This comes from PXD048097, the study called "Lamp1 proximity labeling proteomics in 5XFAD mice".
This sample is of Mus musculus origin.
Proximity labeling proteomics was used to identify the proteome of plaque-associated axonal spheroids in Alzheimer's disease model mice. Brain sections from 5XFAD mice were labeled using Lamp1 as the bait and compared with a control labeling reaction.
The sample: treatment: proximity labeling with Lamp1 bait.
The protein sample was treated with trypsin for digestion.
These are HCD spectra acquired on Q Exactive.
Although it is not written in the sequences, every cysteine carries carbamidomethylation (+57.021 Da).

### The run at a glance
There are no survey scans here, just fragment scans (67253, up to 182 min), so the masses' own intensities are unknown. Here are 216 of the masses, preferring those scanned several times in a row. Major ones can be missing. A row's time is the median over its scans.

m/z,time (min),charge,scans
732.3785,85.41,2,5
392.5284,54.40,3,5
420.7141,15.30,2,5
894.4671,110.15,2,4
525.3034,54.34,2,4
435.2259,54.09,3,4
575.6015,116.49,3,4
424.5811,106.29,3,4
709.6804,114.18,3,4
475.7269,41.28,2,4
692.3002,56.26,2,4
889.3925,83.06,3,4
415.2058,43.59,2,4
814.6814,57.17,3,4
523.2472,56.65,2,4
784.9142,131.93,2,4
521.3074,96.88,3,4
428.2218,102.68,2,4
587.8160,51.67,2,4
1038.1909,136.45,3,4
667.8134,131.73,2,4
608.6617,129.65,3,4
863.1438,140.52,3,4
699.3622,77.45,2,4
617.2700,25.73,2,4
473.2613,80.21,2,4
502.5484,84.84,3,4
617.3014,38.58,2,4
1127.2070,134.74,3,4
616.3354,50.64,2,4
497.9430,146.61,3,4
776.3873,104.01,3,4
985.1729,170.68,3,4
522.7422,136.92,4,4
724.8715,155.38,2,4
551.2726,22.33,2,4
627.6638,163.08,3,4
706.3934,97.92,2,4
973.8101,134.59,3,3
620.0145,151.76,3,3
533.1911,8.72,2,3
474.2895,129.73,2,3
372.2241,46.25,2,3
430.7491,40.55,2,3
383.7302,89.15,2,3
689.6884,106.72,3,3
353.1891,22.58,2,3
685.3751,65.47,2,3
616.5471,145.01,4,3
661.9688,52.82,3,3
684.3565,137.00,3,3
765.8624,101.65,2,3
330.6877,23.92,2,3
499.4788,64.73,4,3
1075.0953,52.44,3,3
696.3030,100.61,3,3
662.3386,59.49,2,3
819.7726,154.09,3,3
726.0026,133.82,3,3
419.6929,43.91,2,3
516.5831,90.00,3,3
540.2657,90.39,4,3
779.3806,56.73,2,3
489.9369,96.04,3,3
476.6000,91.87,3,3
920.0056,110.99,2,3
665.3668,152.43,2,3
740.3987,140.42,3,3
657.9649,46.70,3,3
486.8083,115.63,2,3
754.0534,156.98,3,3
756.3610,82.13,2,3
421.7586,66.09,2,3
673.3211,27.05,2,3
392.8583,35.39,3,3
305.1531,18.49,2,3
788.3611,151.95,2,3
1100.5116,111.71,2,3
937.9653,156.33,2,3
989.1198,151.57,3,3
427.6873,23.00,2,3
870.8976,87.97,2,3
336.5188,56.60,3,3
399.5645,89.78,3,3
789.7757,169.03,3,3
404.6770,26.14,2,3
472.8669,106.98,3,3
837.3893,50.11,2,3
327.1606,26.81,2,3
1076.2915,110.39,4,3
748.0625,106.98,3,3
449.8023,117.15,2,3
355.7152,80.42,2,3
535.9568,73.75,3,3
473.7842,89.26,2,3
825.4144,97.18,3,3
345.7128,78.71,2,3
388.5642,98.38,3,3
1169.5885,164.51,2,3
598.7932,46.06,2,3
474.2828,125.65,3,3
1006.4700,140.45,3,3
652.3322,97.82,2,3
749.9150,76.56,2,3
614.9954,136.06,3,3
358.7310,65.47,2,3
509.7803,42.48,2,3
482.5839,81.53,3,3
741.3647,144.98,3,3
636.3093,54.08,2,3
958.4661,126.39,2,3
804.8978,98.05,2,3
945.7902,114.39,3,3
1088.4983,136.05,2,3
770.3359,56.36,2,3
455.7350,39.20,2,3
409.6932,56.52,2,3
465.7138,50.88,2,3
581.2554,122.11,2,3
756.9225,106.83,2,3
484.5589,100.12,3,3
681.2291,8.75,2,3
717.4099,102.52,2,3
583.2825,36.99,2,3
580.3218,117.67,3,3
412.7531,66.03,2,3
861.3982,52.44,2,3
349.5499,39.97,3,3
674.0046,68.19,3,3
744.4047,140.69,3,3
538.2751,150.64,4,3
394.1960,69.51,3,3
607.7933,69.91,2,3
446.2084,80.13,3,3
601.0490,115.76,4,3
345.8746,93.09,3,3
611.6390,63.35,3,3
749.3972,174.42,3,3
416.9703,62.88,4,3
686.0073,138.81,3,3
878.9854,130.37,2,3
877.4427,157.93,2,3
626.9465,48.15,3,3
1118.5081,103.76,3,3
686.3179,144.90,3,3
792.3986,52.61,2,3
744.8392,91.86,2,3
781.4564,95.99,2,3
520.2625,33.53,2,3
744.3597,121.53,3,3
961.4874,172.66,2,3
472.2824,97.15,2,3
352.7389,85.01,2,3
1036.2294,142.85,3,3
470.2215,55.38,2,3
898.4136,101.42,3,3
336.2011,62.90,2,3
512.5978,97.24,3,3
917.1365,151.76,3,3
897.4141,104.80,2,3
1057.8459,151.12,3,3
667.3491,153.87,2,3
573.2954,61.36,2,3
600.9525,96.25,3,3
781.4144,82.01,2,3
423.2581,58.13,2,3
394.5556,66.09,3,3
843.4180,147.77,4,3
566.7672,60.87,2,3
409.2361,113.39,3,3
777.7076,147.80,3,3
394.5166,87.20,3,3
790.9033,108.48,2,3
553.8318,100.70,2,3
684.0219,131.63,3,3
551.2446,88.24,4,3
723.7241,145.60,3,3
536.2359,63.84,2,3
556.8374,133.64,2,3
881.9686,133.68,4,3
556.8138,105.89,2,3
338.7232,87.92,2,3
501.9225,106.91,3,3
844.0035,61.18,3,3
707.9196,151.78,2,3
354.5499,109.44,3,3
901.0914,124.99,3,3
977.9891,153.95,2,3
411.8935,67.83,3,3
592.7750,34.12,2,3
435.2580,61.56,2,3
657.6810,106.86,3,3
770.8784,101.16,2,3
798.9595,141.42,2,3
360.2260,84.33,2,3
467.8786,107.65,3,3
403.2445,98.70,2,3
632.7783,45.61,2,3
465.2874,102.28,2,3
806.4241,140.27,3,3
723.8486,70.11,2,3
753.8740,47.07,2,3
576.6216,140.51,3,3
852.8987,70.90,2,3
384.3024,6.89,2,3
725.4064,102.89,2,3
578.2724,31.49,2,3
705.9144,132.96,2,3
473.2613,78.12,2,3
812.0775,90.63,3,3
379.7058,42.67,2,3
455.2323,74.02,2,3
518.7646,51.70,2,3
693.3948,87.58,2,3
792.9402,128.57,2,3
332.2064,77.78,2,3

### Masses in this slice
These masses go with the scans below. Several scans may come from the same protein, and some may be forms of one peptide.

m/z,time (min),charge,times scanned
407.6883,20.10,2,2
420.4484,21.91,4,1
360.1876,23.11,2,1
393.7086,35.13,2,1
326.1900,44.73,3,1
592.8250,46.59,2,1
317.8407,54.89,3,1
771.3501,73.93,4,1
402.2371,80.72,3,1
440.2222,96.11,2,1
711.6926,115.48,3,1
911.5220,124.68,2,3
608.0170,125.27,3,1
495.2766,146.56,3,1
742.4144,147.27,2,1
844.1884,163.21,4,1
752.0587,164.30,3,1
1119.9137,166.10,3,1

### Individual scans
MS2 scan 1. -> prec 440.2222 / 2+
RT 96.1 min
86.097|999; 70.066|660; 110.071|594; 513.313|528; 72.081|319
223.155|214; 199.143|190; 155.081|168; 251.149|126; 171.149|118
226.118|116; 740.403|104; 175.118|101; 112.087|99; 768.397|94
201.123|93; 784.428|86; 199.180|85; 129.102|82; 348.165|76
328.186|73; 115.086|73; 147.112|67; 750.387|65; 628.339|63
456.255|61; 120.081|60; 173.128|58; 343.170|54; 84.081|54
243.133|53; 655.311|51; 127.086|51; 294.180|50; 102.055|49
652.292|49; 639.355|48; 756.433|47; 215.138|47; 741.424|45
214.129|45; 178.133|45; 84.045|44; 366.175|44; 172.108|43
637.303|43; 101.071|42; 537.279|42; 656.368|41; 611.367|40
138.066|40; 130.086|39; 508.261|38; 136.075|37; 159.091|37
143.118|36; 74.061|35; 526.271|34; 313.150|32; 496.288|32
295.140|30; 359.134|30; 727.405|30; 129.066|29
Peaks accounted for: 147.11 [y1], 294.18 [y2], 537.28 [y4], 129.07 [b2], 129.10 [y1-H2O], 130.09 [y1-NH3], 101.07 [a2], 72.08 [immonium V], 84.08 [immonium K-NH3], 120.08 [immonium F], 159.09 [immonium W]
Best candidate: AGVDGWFK
Confidence in the match: good
From: Protein kinase C beta type (Prkcb, P68404)

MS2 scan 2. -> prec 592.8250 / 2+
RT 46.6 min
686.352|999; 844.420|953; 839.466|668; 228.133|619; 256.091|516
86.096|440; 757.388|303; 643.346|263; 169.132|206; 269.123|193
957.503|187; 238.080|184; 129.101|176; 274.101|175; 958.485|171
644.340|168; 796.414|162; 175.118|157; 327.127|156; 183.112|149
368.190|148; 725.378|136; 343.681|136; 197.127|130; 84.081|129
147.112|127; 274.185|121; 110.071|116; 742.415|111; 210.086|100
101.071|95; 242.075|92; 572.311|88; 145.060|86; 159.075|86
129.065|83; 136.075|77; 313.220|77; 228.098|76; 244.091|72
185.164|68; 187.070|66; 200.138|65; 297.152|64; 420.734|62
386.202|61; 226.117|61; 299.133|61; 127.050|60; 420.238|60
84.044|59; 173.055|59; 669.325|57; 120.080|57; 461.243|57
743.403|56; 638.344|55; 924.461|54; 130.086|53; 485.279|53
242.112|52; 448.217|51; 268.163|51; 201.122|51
Peaks accounted for: 175.12 [y1], 461.24 [y4], 686.35 [y6], 343.68 [y6²⁺], 757.39 [y7], 844.42 [y8], 957.50 [y9], 129.07 [b2], 228.13 [b3], 669.33 [y6-NH3], 101.07 [a2], 200.14 [a3], 159.08 [internal SA], 183.11 [internal IS-H2O], 201.12 [internal IS], 226.12 [internal PQ], 297.15 [internal APQ], 84.04 [immonium Q-NH3], 86.10 [immonium L/I]
Best candidate: AGVISAPQSQAR
Confidence in the match: firm
From: Synaptojanin-1 (Synj1, Q8CHC4)

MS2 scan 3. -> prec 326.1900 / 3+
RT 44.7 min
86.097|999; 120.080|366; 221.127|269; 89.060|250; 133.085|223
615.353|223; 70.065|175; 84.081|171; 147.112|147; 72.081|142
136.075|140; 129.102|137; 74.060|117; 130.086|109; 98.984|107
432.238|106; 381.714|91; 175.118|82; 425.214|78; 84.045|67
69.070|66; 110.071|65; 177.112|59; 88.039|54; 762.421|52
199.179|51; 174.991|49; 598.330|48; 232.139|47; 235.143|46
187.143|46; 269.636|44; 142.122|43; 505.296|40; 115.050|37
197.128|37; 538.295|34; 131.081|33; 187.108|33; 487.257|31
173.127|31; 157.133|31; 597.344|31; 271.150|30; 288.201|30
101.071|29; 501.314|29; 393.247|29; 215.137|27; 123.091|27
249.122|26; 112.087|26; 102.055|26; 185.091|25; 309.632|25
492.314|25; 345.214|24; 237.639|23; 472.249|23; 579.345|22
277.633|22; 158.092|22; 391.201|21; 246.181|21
Peaks accounted for: 147.11 [y1], 74.06 [y1²⁺], 345.21 [y3], 501.31 [y4], 615.35 [y5], 762.42 [y6], 381.71 [y6²⁺], 432.24 [y7²⁺], 215.14 [b2], 129.10 [y1-H2O], 130.09 [y1-NH3], 597.34 [y5-H2O], 598.33 [y5-NH3], 197.13 [b2-H2O], 187.14 [a2], 221.13 [internal TF-CO], 249.12 [internal TF], 271.15 [internal NR], 70.07 [immonium P], 84.08 [immonium K-NH3], 86.10 [immonium L/I], 112.09 [immonium R-NH3], 120.08 [immonium F]
Best candidate: ITFNRPTK
Confidence in the match: firm
From: Enoyl-CoA delta isomerase 2 (Eci2, Q9WUR2) (or a close relative)

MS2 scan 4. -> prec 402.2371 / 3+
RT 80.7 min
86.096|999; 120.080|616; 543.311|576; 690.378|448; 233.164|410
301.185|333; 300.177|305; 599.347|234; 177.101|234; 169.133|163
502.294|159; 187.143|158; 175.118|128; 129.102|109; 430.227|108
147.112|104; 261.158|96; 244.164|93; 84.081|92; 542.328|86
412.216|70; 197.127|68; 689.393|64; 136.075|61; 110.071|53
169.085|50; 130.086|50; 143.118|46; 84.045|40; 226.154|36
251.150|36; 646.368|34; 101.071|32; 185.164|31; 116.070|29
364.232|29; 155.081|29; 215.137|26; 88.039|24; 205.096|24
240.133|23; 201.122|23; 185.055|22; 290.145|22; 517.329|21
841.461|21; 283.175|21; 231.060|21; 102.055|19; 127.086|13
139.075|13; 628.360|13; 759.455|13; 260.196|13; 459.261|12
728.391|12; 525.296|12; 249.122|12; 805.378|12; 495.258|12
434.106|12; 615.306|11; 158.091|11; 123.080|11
Peaks accounted for: 147.11 [y1], 244.16 [y2], 301.19 [y3], 430.23 [y4], 615.31 [y6], 728.39 [y7], 364.23 [b3], 129.10 [y1-H2O], 130.09 [y1-NH3], 226.15 [y2-H2O], 283.18 [y3-H2O], 412.22 [y4-H2O], 84.05 [immonium E-H2O], 84.08 [immonium K-NH3], 86.10 [immonium L/I], 101.07 [immonium Q], 102.06 [immonium E], 110.07 [immonium H]
Best candidate: ILHLLGQEGPK
Confidence in the match: good
From: Coatomer subunit gamma-1 (Copg1, Q9QZE5)

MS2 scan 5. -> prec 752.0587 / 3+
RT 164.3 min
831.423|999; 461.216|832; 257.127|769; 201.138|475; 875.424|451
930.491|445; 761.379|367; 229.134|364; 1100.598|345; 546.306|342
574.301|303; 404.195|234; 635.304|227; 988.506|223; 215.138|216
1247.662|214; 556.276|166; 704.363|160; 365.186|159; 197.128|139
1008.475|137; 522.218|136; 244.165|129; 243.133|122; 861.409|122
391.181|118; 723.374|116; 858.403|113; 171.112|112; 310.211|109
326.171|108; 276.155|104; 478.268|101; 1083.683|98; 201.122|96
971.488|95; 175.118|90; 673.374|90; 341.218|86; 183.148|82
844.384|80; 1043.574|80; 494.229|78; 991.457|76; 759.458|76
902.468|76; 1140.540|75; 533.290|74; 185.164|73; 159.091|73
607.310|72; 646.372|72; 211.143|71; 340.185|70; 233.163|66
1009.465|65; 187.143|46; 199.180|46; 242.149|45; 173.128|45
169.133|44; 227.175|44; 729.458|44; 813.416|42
Peaks accounted for: 244.17 [y2], 341.22 [y3], 171.11 [y3²⁺], 902.47 [y8], 1140.54 [b11]
Best candidate: APDELTLEVGDIVSVIDM(ox)PPK
Confidence in the match: tentative
From: Rho GTPase-activating protein 32 (Arhgap32, Q811P8), if the peptide is right
Probably mixed in: AVANETGAFFFLINGPEIMSK/3 at m/z 752.72, with 242.15 [b3], 365.19 [y3], 478.27 [y4], 607.31 [y5], 704.36 [y6], 861.41 [b9], 875.42 [y8], 988.51 [y9], 1008.48 [b10]

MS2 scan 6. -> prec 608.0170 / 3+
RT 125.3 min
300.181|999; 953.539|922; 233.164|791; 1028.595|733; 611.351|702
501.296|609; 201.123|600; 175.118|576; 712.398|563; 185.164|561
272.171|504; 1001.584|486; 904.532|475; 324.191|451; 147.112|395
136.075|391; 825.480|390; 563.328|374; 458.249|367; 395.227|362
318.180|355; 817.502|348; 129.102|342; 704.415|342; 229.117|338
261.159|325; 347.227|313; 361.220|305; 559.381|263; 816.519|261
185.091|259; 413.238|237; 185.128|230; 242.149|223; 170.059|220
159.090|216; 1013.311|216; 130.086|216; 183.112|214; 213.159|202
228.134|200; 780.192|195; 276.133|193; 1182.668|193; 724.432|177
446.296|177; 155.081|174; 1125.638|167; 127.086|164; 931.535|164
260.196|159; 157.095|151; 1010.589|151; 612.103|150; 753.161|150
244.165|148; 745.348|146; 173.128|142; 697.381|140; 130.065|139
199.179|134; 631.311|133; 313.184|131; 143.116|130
Peaks accounted for: 147.11 [y1], 260.20 [y2], 347.23 [y3], 446.30 [y4], 559.38 [y5], 816.52 [y8], 931.54 [y9], 1028.60 [y10], 1125.64 [y11], 563.33 [y11²⁺], 1182.67 [y12], 229.12 [b2], 413.24 [b4], 697.38 [b7], 129.10 [y1-H2O], 130.09 [y1-NH3], 1010.59 [y10-H2O], 324.19 [b3-H2O], 395.23 [b4-H2O], 201.12 [a2]
Best candidate: EVIAVQGPPDGTVLVSIK
Confidence in the match: firm
From: Synaptojanin-1 (Synj1, Q8CHC4)
Probably mixed in: LFGALTPLEPR/2 at m/z 607.35, with 175.12 [y1], 261.16 [b2], 272.17 [y2], 318.18 [b3], 611.35 [y5], 712.40 [y6], 825.48 [y7], 953.54 [y9]

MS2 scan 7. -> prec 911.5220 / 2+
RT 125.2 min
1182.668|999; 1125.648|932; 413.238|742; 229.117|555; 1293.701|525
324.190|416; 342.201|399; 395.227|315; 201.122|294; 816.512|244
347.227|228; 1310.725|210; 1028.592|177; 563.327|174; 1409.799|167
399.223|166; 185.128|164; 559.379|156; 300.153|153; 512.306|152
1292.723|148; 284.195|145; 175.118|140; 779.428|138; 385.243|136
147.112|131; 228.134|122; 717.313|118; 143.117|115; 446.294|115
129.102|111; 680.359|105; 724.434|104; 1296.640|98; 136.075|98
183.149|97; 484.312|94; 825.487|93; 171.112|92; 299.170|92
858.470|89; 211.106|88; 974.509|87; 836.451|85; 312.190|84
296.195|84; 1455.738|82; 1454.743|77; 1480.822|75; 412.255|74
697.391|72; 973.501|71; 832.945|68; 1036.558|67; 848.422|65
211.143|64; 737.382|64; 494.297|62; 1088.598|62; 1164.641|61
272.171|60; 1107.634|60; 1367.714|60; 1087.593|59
The same neutral mass as scan 6, at another charge and at about the same time. Shared peaks include that scan's y3, y4, y5, y8, y10, y11, y11²⁺ and y12.
Peaks accounted for: 147.11 [y1], 347.23 [y3], 446.29 [y4], 559.38 [y5], 816.51 [y8], 1028.59 [y10], 1125.65 [y11], 563.33 [y11²⁺], 1182.67 [y12], 1310.73 [y13], 1409.80 [y14], 1480.82 [y15], 229.12 [b2], 342.20 [b3], 413.24 [b4], 512.31 [b5], 697.39 [b7], 129.10 [y1-H2O], 1107.63 [y11-H2O], 1292.72 [y13-H2O], 1293.70 [y13-NH3], 211.11 [b2-H2O], 324.19 [b3-H2O], 395.23 [b4-H2O], 494.30 [b5-H2O], 680.36 [b7-NH3], 201.12 [a2], 385.24 [a4], 484.31 [a5], 143.12 [internal AV-CO], 171.11 [internal AV], 185.13 [internal IA], 228.13 [internal VQ], 284.20 [internal VIA], 299.17 [internal AVQ], 412.26 [internal IAVQ]
Best candidate: EVIAVQGPPDGTVLVSIK
Confidence in the match: firm
From: Synaptojanin-1 (Synj1, Q8CHC4)

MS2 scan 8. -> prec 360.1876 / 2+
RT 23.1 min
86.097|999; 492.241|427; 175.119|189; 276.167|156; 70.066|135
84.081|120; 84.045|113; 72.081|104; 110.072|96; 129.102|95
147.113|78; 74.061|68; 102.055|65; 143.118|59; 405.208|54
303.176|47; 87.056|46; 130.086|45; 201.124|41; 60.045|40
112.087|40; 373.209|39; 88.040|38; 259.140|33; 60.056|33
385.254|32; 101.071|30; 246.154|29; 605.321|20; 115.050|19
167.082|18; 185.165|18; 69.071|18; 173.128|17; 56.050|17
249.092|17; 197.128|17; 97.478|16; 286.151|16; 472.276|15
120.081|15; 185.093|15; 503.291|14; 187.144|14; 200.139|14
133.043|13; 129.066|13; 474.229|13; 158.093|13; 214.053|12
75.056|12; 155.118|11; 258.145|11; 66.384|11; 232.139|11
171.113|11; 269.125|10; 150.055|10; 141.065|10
Peaks accounted for: 175.12 [y1], 276.17 [y2], 405.21 [y3], 492.24 [y4], 605.32 [y5], 115.05 [b2], 158.09 [y1-NH3], 259.14 [y2-NH3], 474.23 [y4-H2O], 87.06 [a2], 200.14 [a3], 143.12 [internal GI-CO], 171.11 [internal GI], 173.13 [internal IS-CO], 201.12 [internal IS], 258.15 [internal GIS], 60.05 [immonium S], 74.06 [immonium T], 84.05 [immonium E-H2O], 86.10 [immonium L/I], 102.06 [immonium E], 112.09 [immonium R-NH3]
Best candidate: GGISETR
Confidence in the match: good
From: Band 4.1-like protein 3 (Epb41l3, Q9WV92) (or a close relative)

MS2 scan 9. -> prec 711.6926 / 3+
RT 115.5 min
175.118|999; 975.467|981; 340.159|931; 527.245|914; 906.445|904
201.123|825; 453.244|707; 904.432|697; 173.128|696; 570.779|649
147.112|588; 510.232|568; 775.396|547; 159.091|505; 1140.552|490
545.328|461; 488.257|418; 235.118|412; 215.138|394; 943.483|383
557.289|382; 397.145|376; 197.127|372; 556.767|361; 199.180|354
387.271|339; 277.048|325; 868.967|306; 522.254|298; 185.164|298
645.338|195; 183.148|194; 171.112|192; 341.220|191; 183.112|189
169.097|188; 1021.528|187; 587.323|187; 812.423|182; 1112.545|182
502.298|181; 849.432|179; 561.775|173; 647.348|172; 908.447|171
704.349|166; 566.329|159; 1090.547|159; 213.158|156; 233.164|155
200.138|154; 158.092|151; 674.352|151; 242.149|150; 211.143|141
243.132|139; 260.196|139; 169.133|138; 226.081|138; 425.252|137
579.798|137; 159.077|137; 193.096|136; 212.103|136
Peaks accounted for: 175.12 [y1], 387.27 [y3], 502.30 [y4], 704.35 [y6], 775.40 [y7], 904.43 [y8], 975.47 [y9], 1112.55 [y10], 556.77 [y10²⁺], 812.42 [y15²⁺], 868.97 [y16²⁺], 397.15 [b4], 510.23 [b5], 908.45 [b9], 1021.53 [b10], 579.80 [b11²⁺], 158.09 [y1-NH3]
Best candidate: DGSHLIIDGLHAEASDDLVR
Confidence in the match: firm
From: Mitochondrial intermediate peptidase (Mipep, A6H611)

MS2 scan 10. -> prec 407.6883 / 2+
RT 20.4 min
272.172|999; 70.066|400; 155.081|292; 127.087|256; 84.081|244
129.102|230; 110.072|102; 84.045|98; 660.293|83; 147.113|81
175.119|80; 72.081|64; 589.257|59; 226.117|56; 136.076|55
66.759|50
Peaks accounted for: 175.12 [y1], 272.17 [y2], 589.26 [y5], 660.29 [y6], 155.08 [b2], 226.12 [b3], 127.09 [a2], 70.07 [immonium P]
Best candidate: GPASDDPR
Confidence in the match: firm
From: Protein kinase C beta type (Prkcb, P68404)

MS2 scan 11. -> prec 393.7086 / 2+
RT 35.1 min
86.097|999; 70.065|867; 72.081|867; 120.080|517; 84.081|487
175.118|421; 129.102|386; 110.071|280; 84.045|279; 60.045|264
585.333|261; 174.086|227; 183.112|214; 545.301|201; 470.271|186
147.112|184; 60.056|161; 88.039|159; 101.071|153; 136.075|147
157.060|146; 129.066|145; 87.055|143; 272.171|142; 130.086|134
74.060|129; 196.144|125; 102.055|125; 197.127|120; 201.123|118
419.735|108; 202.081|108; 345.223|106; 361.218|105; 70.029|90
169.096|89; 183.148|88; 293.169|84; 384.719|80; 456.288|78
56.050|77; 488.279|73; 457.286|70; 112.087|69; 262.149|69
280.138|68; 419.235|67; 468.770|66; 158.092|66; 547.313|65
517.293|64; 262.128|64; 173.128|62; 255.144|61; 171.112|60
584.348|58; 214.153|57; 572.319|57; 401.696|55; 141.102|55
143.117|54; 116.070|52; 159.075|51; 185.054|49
Peaks accounted for: 175.12 [y1], 488.28 [y4], 585.33 [y5], 293.17 [y5²⁺], 202.08 [b2], 158.09 [y1-NH3], 470.27 [y4-H2O], 185.05 [b2-NH3], 87.06 [a1], 174.09 [a2], 60.05 [immonium S], 70.07 [immonium P], 84.05 [immonium E-H2O], 86.10 [immonium L/I], 102.06 [immonium E], 112.09 [immonium R-NH3]
Best candidate: NSPEALR
Confidence in the match: tentative
Not ruled out: SDGAAIPR - speculative
The evidence is split between these peptides.
From: Very long chain fatty acid elongase 1 (Elovl1, Q9JLJ5), if the peptide is right

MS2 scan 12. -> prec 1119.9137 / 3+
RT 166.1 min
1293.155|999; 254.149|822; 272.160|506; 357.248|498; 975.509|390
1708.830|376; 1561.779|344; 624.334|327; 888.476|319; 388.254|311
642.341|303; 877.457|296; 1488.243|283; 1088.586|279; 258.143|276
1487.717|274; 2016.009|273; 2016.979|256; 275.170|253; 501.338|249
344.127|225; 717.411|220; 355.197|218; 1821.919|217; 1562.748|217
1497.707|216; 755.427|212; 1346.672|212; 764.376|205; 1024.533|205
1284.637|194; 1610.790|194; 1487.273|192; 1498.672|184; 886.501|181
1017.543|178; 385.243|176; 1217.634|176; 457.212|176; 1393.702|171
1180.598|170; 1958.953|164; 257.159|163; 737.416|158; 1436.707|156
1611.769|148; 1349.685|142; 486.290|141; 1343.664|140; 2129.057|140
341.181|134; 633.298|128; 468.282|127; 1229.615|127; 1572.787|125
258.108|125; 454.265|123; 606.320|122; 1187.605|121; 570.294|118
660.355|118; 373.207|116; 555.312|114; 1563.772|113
Peaks accounted for: 275.17 [y2], 388.25 [y3], 501.34 [y4], 717.41 [y6], 888.48 [y8], 975.51 [y9], 1088.59 [y10], 1217.63 [y11], 1346.67 [y12], 1561.78 [y14], 1708.83 [y15], 1821.92 [y16], 2016.01 [y18], 1293.16 [y23²⁺], 1349.69 [y24²⁺], 1436.71 [y26²⁺], 272.16 [b3], 385.24 [b4], 486.29 [b5], 660.36 [b7], 257.16 [y2-H2O], 258.14 [y2-NH3], 1284.64 [y23-NH3²⁺], 1563.77 [y29-NH3²⁺], 254.15 [b3-H2O], 468.28 [b5-H2O], 555.31 [b6-H2O], 642.34 [b7-H2O], 755.43 [b8-H2O], 357.25 [a4], 258.11 [internal QE], 344.13 [internal PDM], 373.21 [internal TGLT], 457.21 [internal IPDM], 570.29 [internal PDMIL]
Best candidate: LTGLTSSIPDMILGHLFSQEELSGNSELIQK
Confidence in the match: firm
From: Protein NDRG2 (Ndrg2, Q9QYG0)

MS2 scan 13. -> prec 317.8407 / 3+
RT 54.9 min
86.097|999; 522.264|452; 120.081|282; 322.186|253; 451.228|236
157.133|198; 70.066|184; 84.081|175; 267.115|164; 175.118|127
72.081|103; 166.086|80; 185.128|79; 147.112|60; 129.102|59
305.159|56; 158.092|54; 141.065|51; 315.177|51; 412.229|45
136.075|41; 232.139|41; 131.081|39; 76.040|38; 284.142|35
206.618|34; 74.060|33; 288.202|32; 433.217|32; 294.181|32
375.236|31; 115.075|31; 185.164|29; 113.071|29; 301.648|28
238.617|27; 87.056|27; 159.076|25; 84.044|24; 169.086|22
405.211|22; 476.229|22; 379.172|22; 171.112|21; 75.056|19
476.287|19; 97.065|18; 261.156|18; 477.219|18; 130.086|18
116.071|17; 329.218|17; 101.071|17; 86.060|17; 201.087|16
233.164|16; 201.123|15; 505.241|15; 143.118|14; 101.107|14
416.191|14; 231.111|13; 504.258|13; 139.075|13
Peaks accounted for: 175.12 [y1], 232.14 [y2], 379.17 [y3], 476.23 [y4], 238.62 [y4²⁺], 329.22 [b3], 476.29 [b4], 158.09 [y1-NH3], 315.18 [y3-CH4SO], 412.23 [y4-CH4SO], 206.62 [y4-CH4SO²⁺], 101.11 [a1], 70.07 [immonium P], 84.08 [immonium K-NH3], 86.10 [immonium L/I], 120.08 [immonium F]
Best candidate: KLSFPM(ox)GR
Confidence in the match: firm
From: Synaptojanin-1 (Synj1, Q8CHC4)

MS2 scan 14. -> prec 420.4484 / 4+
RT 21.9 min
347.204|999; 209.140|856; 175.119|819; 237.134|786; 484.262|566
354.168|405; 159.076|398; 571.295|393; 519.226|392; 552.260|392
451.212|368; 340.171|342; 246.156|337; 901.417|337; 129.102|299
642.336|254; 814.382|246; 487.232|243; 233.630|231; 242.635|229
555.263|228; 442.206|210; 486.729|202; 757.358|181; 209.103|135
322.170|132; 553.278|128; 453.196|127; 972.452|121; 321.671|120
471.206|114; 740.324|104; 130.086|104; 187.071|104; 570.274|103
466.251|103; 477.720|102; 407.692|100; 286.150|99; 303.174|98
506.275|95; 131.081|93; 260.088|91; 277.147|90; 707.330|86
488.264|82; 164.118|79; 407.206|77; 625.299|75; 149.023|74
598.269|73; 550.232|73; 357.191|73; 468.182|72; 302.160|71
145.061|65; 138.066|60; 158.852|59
Peaks accounted for: 175.12 [y1], 246.16 [y2], 347.20 [y3], 484.26 [y4], 242.64 [y4²⁺], 571.30 [y5], 286.15 [y5²⁺], 642.34 [y6], 321.67 [y6²⁺], 757.36 [y7], 814.38 [y8], 407.69 [y8²⁺], 901.42 [y9], 451.21 [y9²⁺], 972.45 [y10], 486.73 [y10²⁺], 555.26 [y11²⁺], 237.13 [b2], 471.21 [b4], 570.27 [b5], 707.33 [b6], 354.17 [b6²⁺], 519.23 [b10²⁺], 598.27 [b12²⁺], 466.25 [y4-H2O], 233.63 [y4-H2O²⁺], 553.28 [y5-H2O], 277.15 [y5-H2O²⁺], 625.30 [y6-NH3], 740.32 [y7-NH3], 442.21 [y9-H2O²⁺], 477.72 [y10-H2O²⁺], 407.21 [b4-CH4SO], 453.20 [b4-H2O], 506.28 [b5-CH4SO], 552.26 [b5-H2O], 209.14 [a2], 131.08 [internal AS-CO], 145.06 [internal SG], 159.08 [internal AS], 187.07 [internal DA], 209.10 [internal HA], 260.09 [internal SGD], 487.23 [y10²⁺ isotope]
Best candidate: HVM(ox)SVHASGDASHTAR
Confidence in the match: firm
From: Band 4.1-like protein 3 (Epb41l3, Q9WV92)

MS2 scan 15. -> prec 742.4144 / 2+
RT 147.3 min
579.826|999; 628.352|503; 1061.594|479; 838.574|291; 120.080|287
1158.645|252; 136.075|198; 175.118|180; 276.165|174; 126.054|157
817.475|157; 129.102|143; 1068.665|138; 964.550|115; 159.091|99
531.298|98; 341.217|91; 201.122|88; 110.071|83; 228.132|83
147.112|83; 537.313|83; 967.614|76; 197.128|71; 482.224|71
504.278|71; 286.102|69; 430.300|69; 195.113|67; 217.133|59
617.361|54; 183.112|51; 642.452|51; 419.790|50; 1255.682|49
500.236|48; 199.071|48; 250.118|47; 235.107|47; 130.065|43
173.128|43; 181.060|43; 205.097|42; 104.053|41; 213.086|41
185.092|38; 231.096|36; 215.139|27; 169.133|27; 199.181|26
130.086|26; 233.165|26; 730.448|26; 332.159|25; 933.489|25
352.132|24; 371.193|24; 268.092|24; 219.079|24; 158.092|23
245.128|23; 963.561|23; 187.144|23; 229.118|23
Peaks accounted for: 175.12 [y1], 276.17 [y2], 504.28 [y4], 617.36 [y5], 730.45 [y6], 817.48 [y7], 964.55 [y8], 1061.59 [y9], 531.30 [y9²⁺], 1158.65 [y10], 579.83 [y10²⁺], 1255.68 [y11], 628.35 [y11²⁺], 229.12 [b2], 158.09 [y1-NH3], 201.12 [a2], 185.09 [internal DP-CO], 195.11 [internal PP], 213.09 [internal DP], 217.13 [internal PF-CO], 231.10 [internal ET], 235.11 [internal FS], 245.13 [internal PF], 332.16 [internal PFS], 120.08 [immonium F]
Best candidate: LDPPPFSLIVETR
Confidence in the match: firm
From: Synaptojanin-1 (Synj1, Q8CHC4)
Probably mixed in: ESSLTEPVIVGLLK/2 at m/z 742.94, with 147.11 [y1], 430.30 [y4], 642.45 [y6], 838.57 [y8], 967.61 [y9], 1068.67 [y10]

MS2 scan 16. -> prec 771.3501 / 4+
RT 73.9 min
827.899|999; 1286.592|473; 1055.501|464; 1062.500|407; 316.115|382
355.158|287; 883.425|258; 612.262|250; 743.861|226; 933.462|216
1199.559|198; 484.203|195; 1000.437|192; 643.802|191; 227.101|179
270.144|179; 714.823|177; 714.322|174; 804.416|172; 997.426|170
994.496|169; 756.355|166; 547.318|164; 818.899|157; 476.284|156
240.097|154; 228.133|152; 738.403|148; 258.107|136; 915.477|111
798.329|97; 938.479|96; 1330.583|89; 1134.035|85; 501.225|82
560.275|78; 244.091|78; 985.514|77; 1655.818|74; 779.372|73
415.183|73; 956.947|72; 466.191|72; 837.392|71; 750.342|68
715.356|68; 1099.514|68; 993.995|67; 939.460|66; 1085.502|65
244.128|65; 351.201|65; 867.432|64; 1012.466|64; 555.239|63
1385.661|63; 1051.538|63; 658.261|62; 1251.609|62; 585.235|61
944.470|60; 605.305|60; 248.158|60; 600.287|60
Peaks accounted for: 476.28 [y4], 547.32 [y5], 804.42 [y7], 933.46 [y8], 1062.50 [y9], 1199.56 [y10], 600.29 [y10²⁺], 1286.59 [y11], 643.80 [y11²⁺], 1385.66 [y12], 743.86 [y13²⁺], 779.37 [y14²⁺], 827.90 [y15²⁺], 956.95 [y17²⁺], 1085.50 [y19²⁺], 1134.04 [y20²⁺], 756.36 [y20³⁺], 316.12 [b3], 415.18 [b4], 658.26 [b6], 818.90 [y15-H2O²⁺], 883.43 [y16-H2O²⁺], 1012.47 [y18-NH3²⁺], 798.33 [b8-H2O], 227.10 [internal PE], 240.10 [internal EQ-H2O], 244.09 [internal DQ], 258.11 [internal EQ], 270.14 [internal PAT], 355.16 [internal PEQ], 484.20 [internal PEQE]
Best candidate: GEEVDQSAPEQEQ(deam)PATVSHEEEQASTIR
Confidence in the match: good
Not ruled out: GEEVDQSAPEQ(deam)EQPATVSHEEEQASTIR - speculative
The fragments leave the site open.
From: Band 4.1-like protein 3 (Epb41l3, Q9WV92)

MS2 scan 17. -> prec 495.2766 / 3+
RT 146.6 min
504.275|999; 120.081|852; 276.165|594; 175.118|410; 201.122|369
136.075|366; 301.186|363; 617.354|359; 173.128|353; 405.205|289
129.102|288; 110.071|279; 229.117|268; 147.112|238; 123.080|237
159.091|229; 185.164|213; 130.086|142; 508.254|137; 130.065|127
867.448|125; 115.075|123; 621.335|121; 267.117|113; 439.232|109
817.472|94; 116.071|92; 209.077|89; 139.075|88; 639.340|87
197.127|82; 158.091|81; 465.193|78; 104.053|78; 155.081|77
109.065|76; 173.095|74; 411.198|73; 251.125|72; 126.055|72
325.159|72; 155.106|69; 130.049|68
Same neutral mass as scan 15, in a different charge state. Shared peaks include scan 15's b2, y1, y2, y4, y5 and y7.
Peaks accounted for: 175.12 [y1], 276.17 [y2], 405.21 [y3], 504.28 [y4], 617.35 [y5], 817.47 [y7], 229.12 [b2], 867.45 [b8], 158.09 [y1-NH3], 201.12 [a2], 439.23 [internal PPPF], 120.08 [immonium F]
Best candidate: LDPPPFSLIVETR
Confidence in the match: firm
From: Synaptojanin-1 (Synj1, Q8CHC4)

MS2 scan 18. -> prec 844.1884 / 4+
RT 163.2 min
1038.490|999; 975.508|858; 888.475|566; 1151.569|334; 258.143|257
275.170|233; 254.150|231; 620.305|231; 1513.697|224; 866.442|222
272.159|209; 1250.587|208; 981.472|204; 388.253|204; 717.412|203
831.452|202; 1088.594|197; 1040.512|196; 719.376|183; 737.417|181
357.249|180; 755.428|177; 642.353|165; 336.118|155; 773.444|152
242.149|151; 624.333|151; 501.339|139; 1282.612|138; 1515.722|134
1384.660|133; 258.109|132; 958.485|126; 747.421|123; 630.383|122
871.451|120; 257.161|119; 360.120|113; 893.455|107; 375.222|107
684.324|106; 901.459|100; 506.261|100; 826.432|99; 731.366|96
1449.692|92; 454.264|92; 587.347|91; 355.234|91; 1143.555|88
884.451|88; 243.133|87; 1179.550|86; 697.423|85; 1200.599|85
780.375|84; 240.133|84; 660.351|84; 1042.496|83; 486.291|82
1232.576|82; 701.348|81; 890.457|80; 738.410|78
Relative to scan 12, this peptide measures about 16.01 Da heavier. Recurring here: scan 12's b7, y2, y3, y4, y6, y8, y9 and y10.
Peaks accounted for: 275.17 [y2], 388.25 [y3], 501.34 [y4], 630.38 [y5], 717.41 [y6], 831.45 [y7], 888.48 [y8], 975.51 [y9], 1088.59 [y10], 272.16 [b3], 486.29 [b5], 660.35 [b7], 773.44 [b8], 1143.56 [b21²⁺], 257.16 [y2-H2O], 258.14 [y2-NH3], 871.45 [y8-NH3], 958.49 [y9-NH3], 1200.60 [y11-NH3], 254.15 [b3-H2O], 642.35 [b7-H2O], 755.43 [b8-H2O], 242.15 [internal IQ], 243.13 [internal EL], 258.11 [internal QE], 360.12 [internal PDM(ox)]
Best candidate: LTGLTSSIPDM(ox)ILGHLFSQEELSGNSELIQK
Confidence in the match: good
From: Protein NDRG2 (Ndrg2, Q9QYG0)
Probably mixed in: ILQSSSEVGYDAMLGDFVNMVEK/3 at m/z 844.74, with 355.23 [b3], 375.22 [y3], 506.26 [y4], 620.31 [y5], 719.38 [y6], 866.44 [y7], 901.46 [b9], 981.47 [y8], 1038.49 [y9], 1151.57 [y10], 1179.55 [b11], 1250.59 [b12], 1282.61 [y11]

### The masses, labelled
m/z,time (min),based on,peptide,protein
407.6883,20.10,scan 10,GPASDDPR,Prkcb
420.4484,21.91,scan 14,HVM(ox)SVHASGDASHTAR,Epb41l3
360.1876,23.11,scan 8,GGISETR,Epb41l3 (or a close relative)
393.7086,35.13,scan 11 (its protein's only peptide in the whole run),NSPEALR (only a guess),"Elovl1, if the peptide is right (rests on one peptide)"
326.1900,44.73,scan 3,ITFNRPTK,Eci2 (or a close relative)
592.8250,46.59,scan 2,AGVISAPQSQAR,Synj1
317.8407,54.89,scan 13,KLSFPM(ox)GR,Synj1
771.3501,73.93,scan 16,GEEVDQSAPEQEQ(deam)PATVSHEEEQASTIR (site uncertain),Epb41l3
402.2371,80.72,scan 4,ILHLLGQEGPK,Copg1
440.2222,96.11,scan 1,AGVDGWFK,Prkcb
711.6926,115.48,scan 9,DGSHLIIDGLHAEASDDLVR,Mipep
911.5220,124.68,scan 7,EVIAVQGPPDGTVLVSIK,Synj1
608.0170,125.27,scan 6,EVIAVQGPPDGTVLVSIK,Synj1
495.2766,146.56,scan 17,LDPPPFSLIVETR,Synj1
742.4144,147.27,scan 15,LDPPPFSLIVETR,Synj1
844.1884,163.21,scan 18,LTGLTSSIPDM(ox)ILGHLFSQEELSGNSELIQK,Ndrg2
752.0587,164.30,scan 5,APDELTLEVGDIVSVIDM(ox)PPK (only a guess),"Arhgap32, if the peptide is right"
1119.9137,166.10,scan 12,LTGLTSSIPDMILGHLFSQEELSGNSELIQK,Ndrg2

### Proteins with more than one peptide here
- Scans 1 and 10: 2 peptides of Protein kinase C beta type (Prkcb, P68404). These scans cover residues 92-99 and 269-276 of its 671 residues.
- Scans 2, 6, 7, 13, 15 and 17: 4 peptides of Synaptojanin-1 (Synj1, Q8CHC4). These scans cover residues 13-25, 710-717, 884-901 and 1199-1210 of its 1574 residues.
- Scans 8, 14 and 16: 3 peptides of Band 4.1-like protein 3 (Epb41l3, Q9WV92). These scans cover residues 701-716, 750-777 and 870-876 of its 929 residues. 1 of the peptides could also come from a close relative.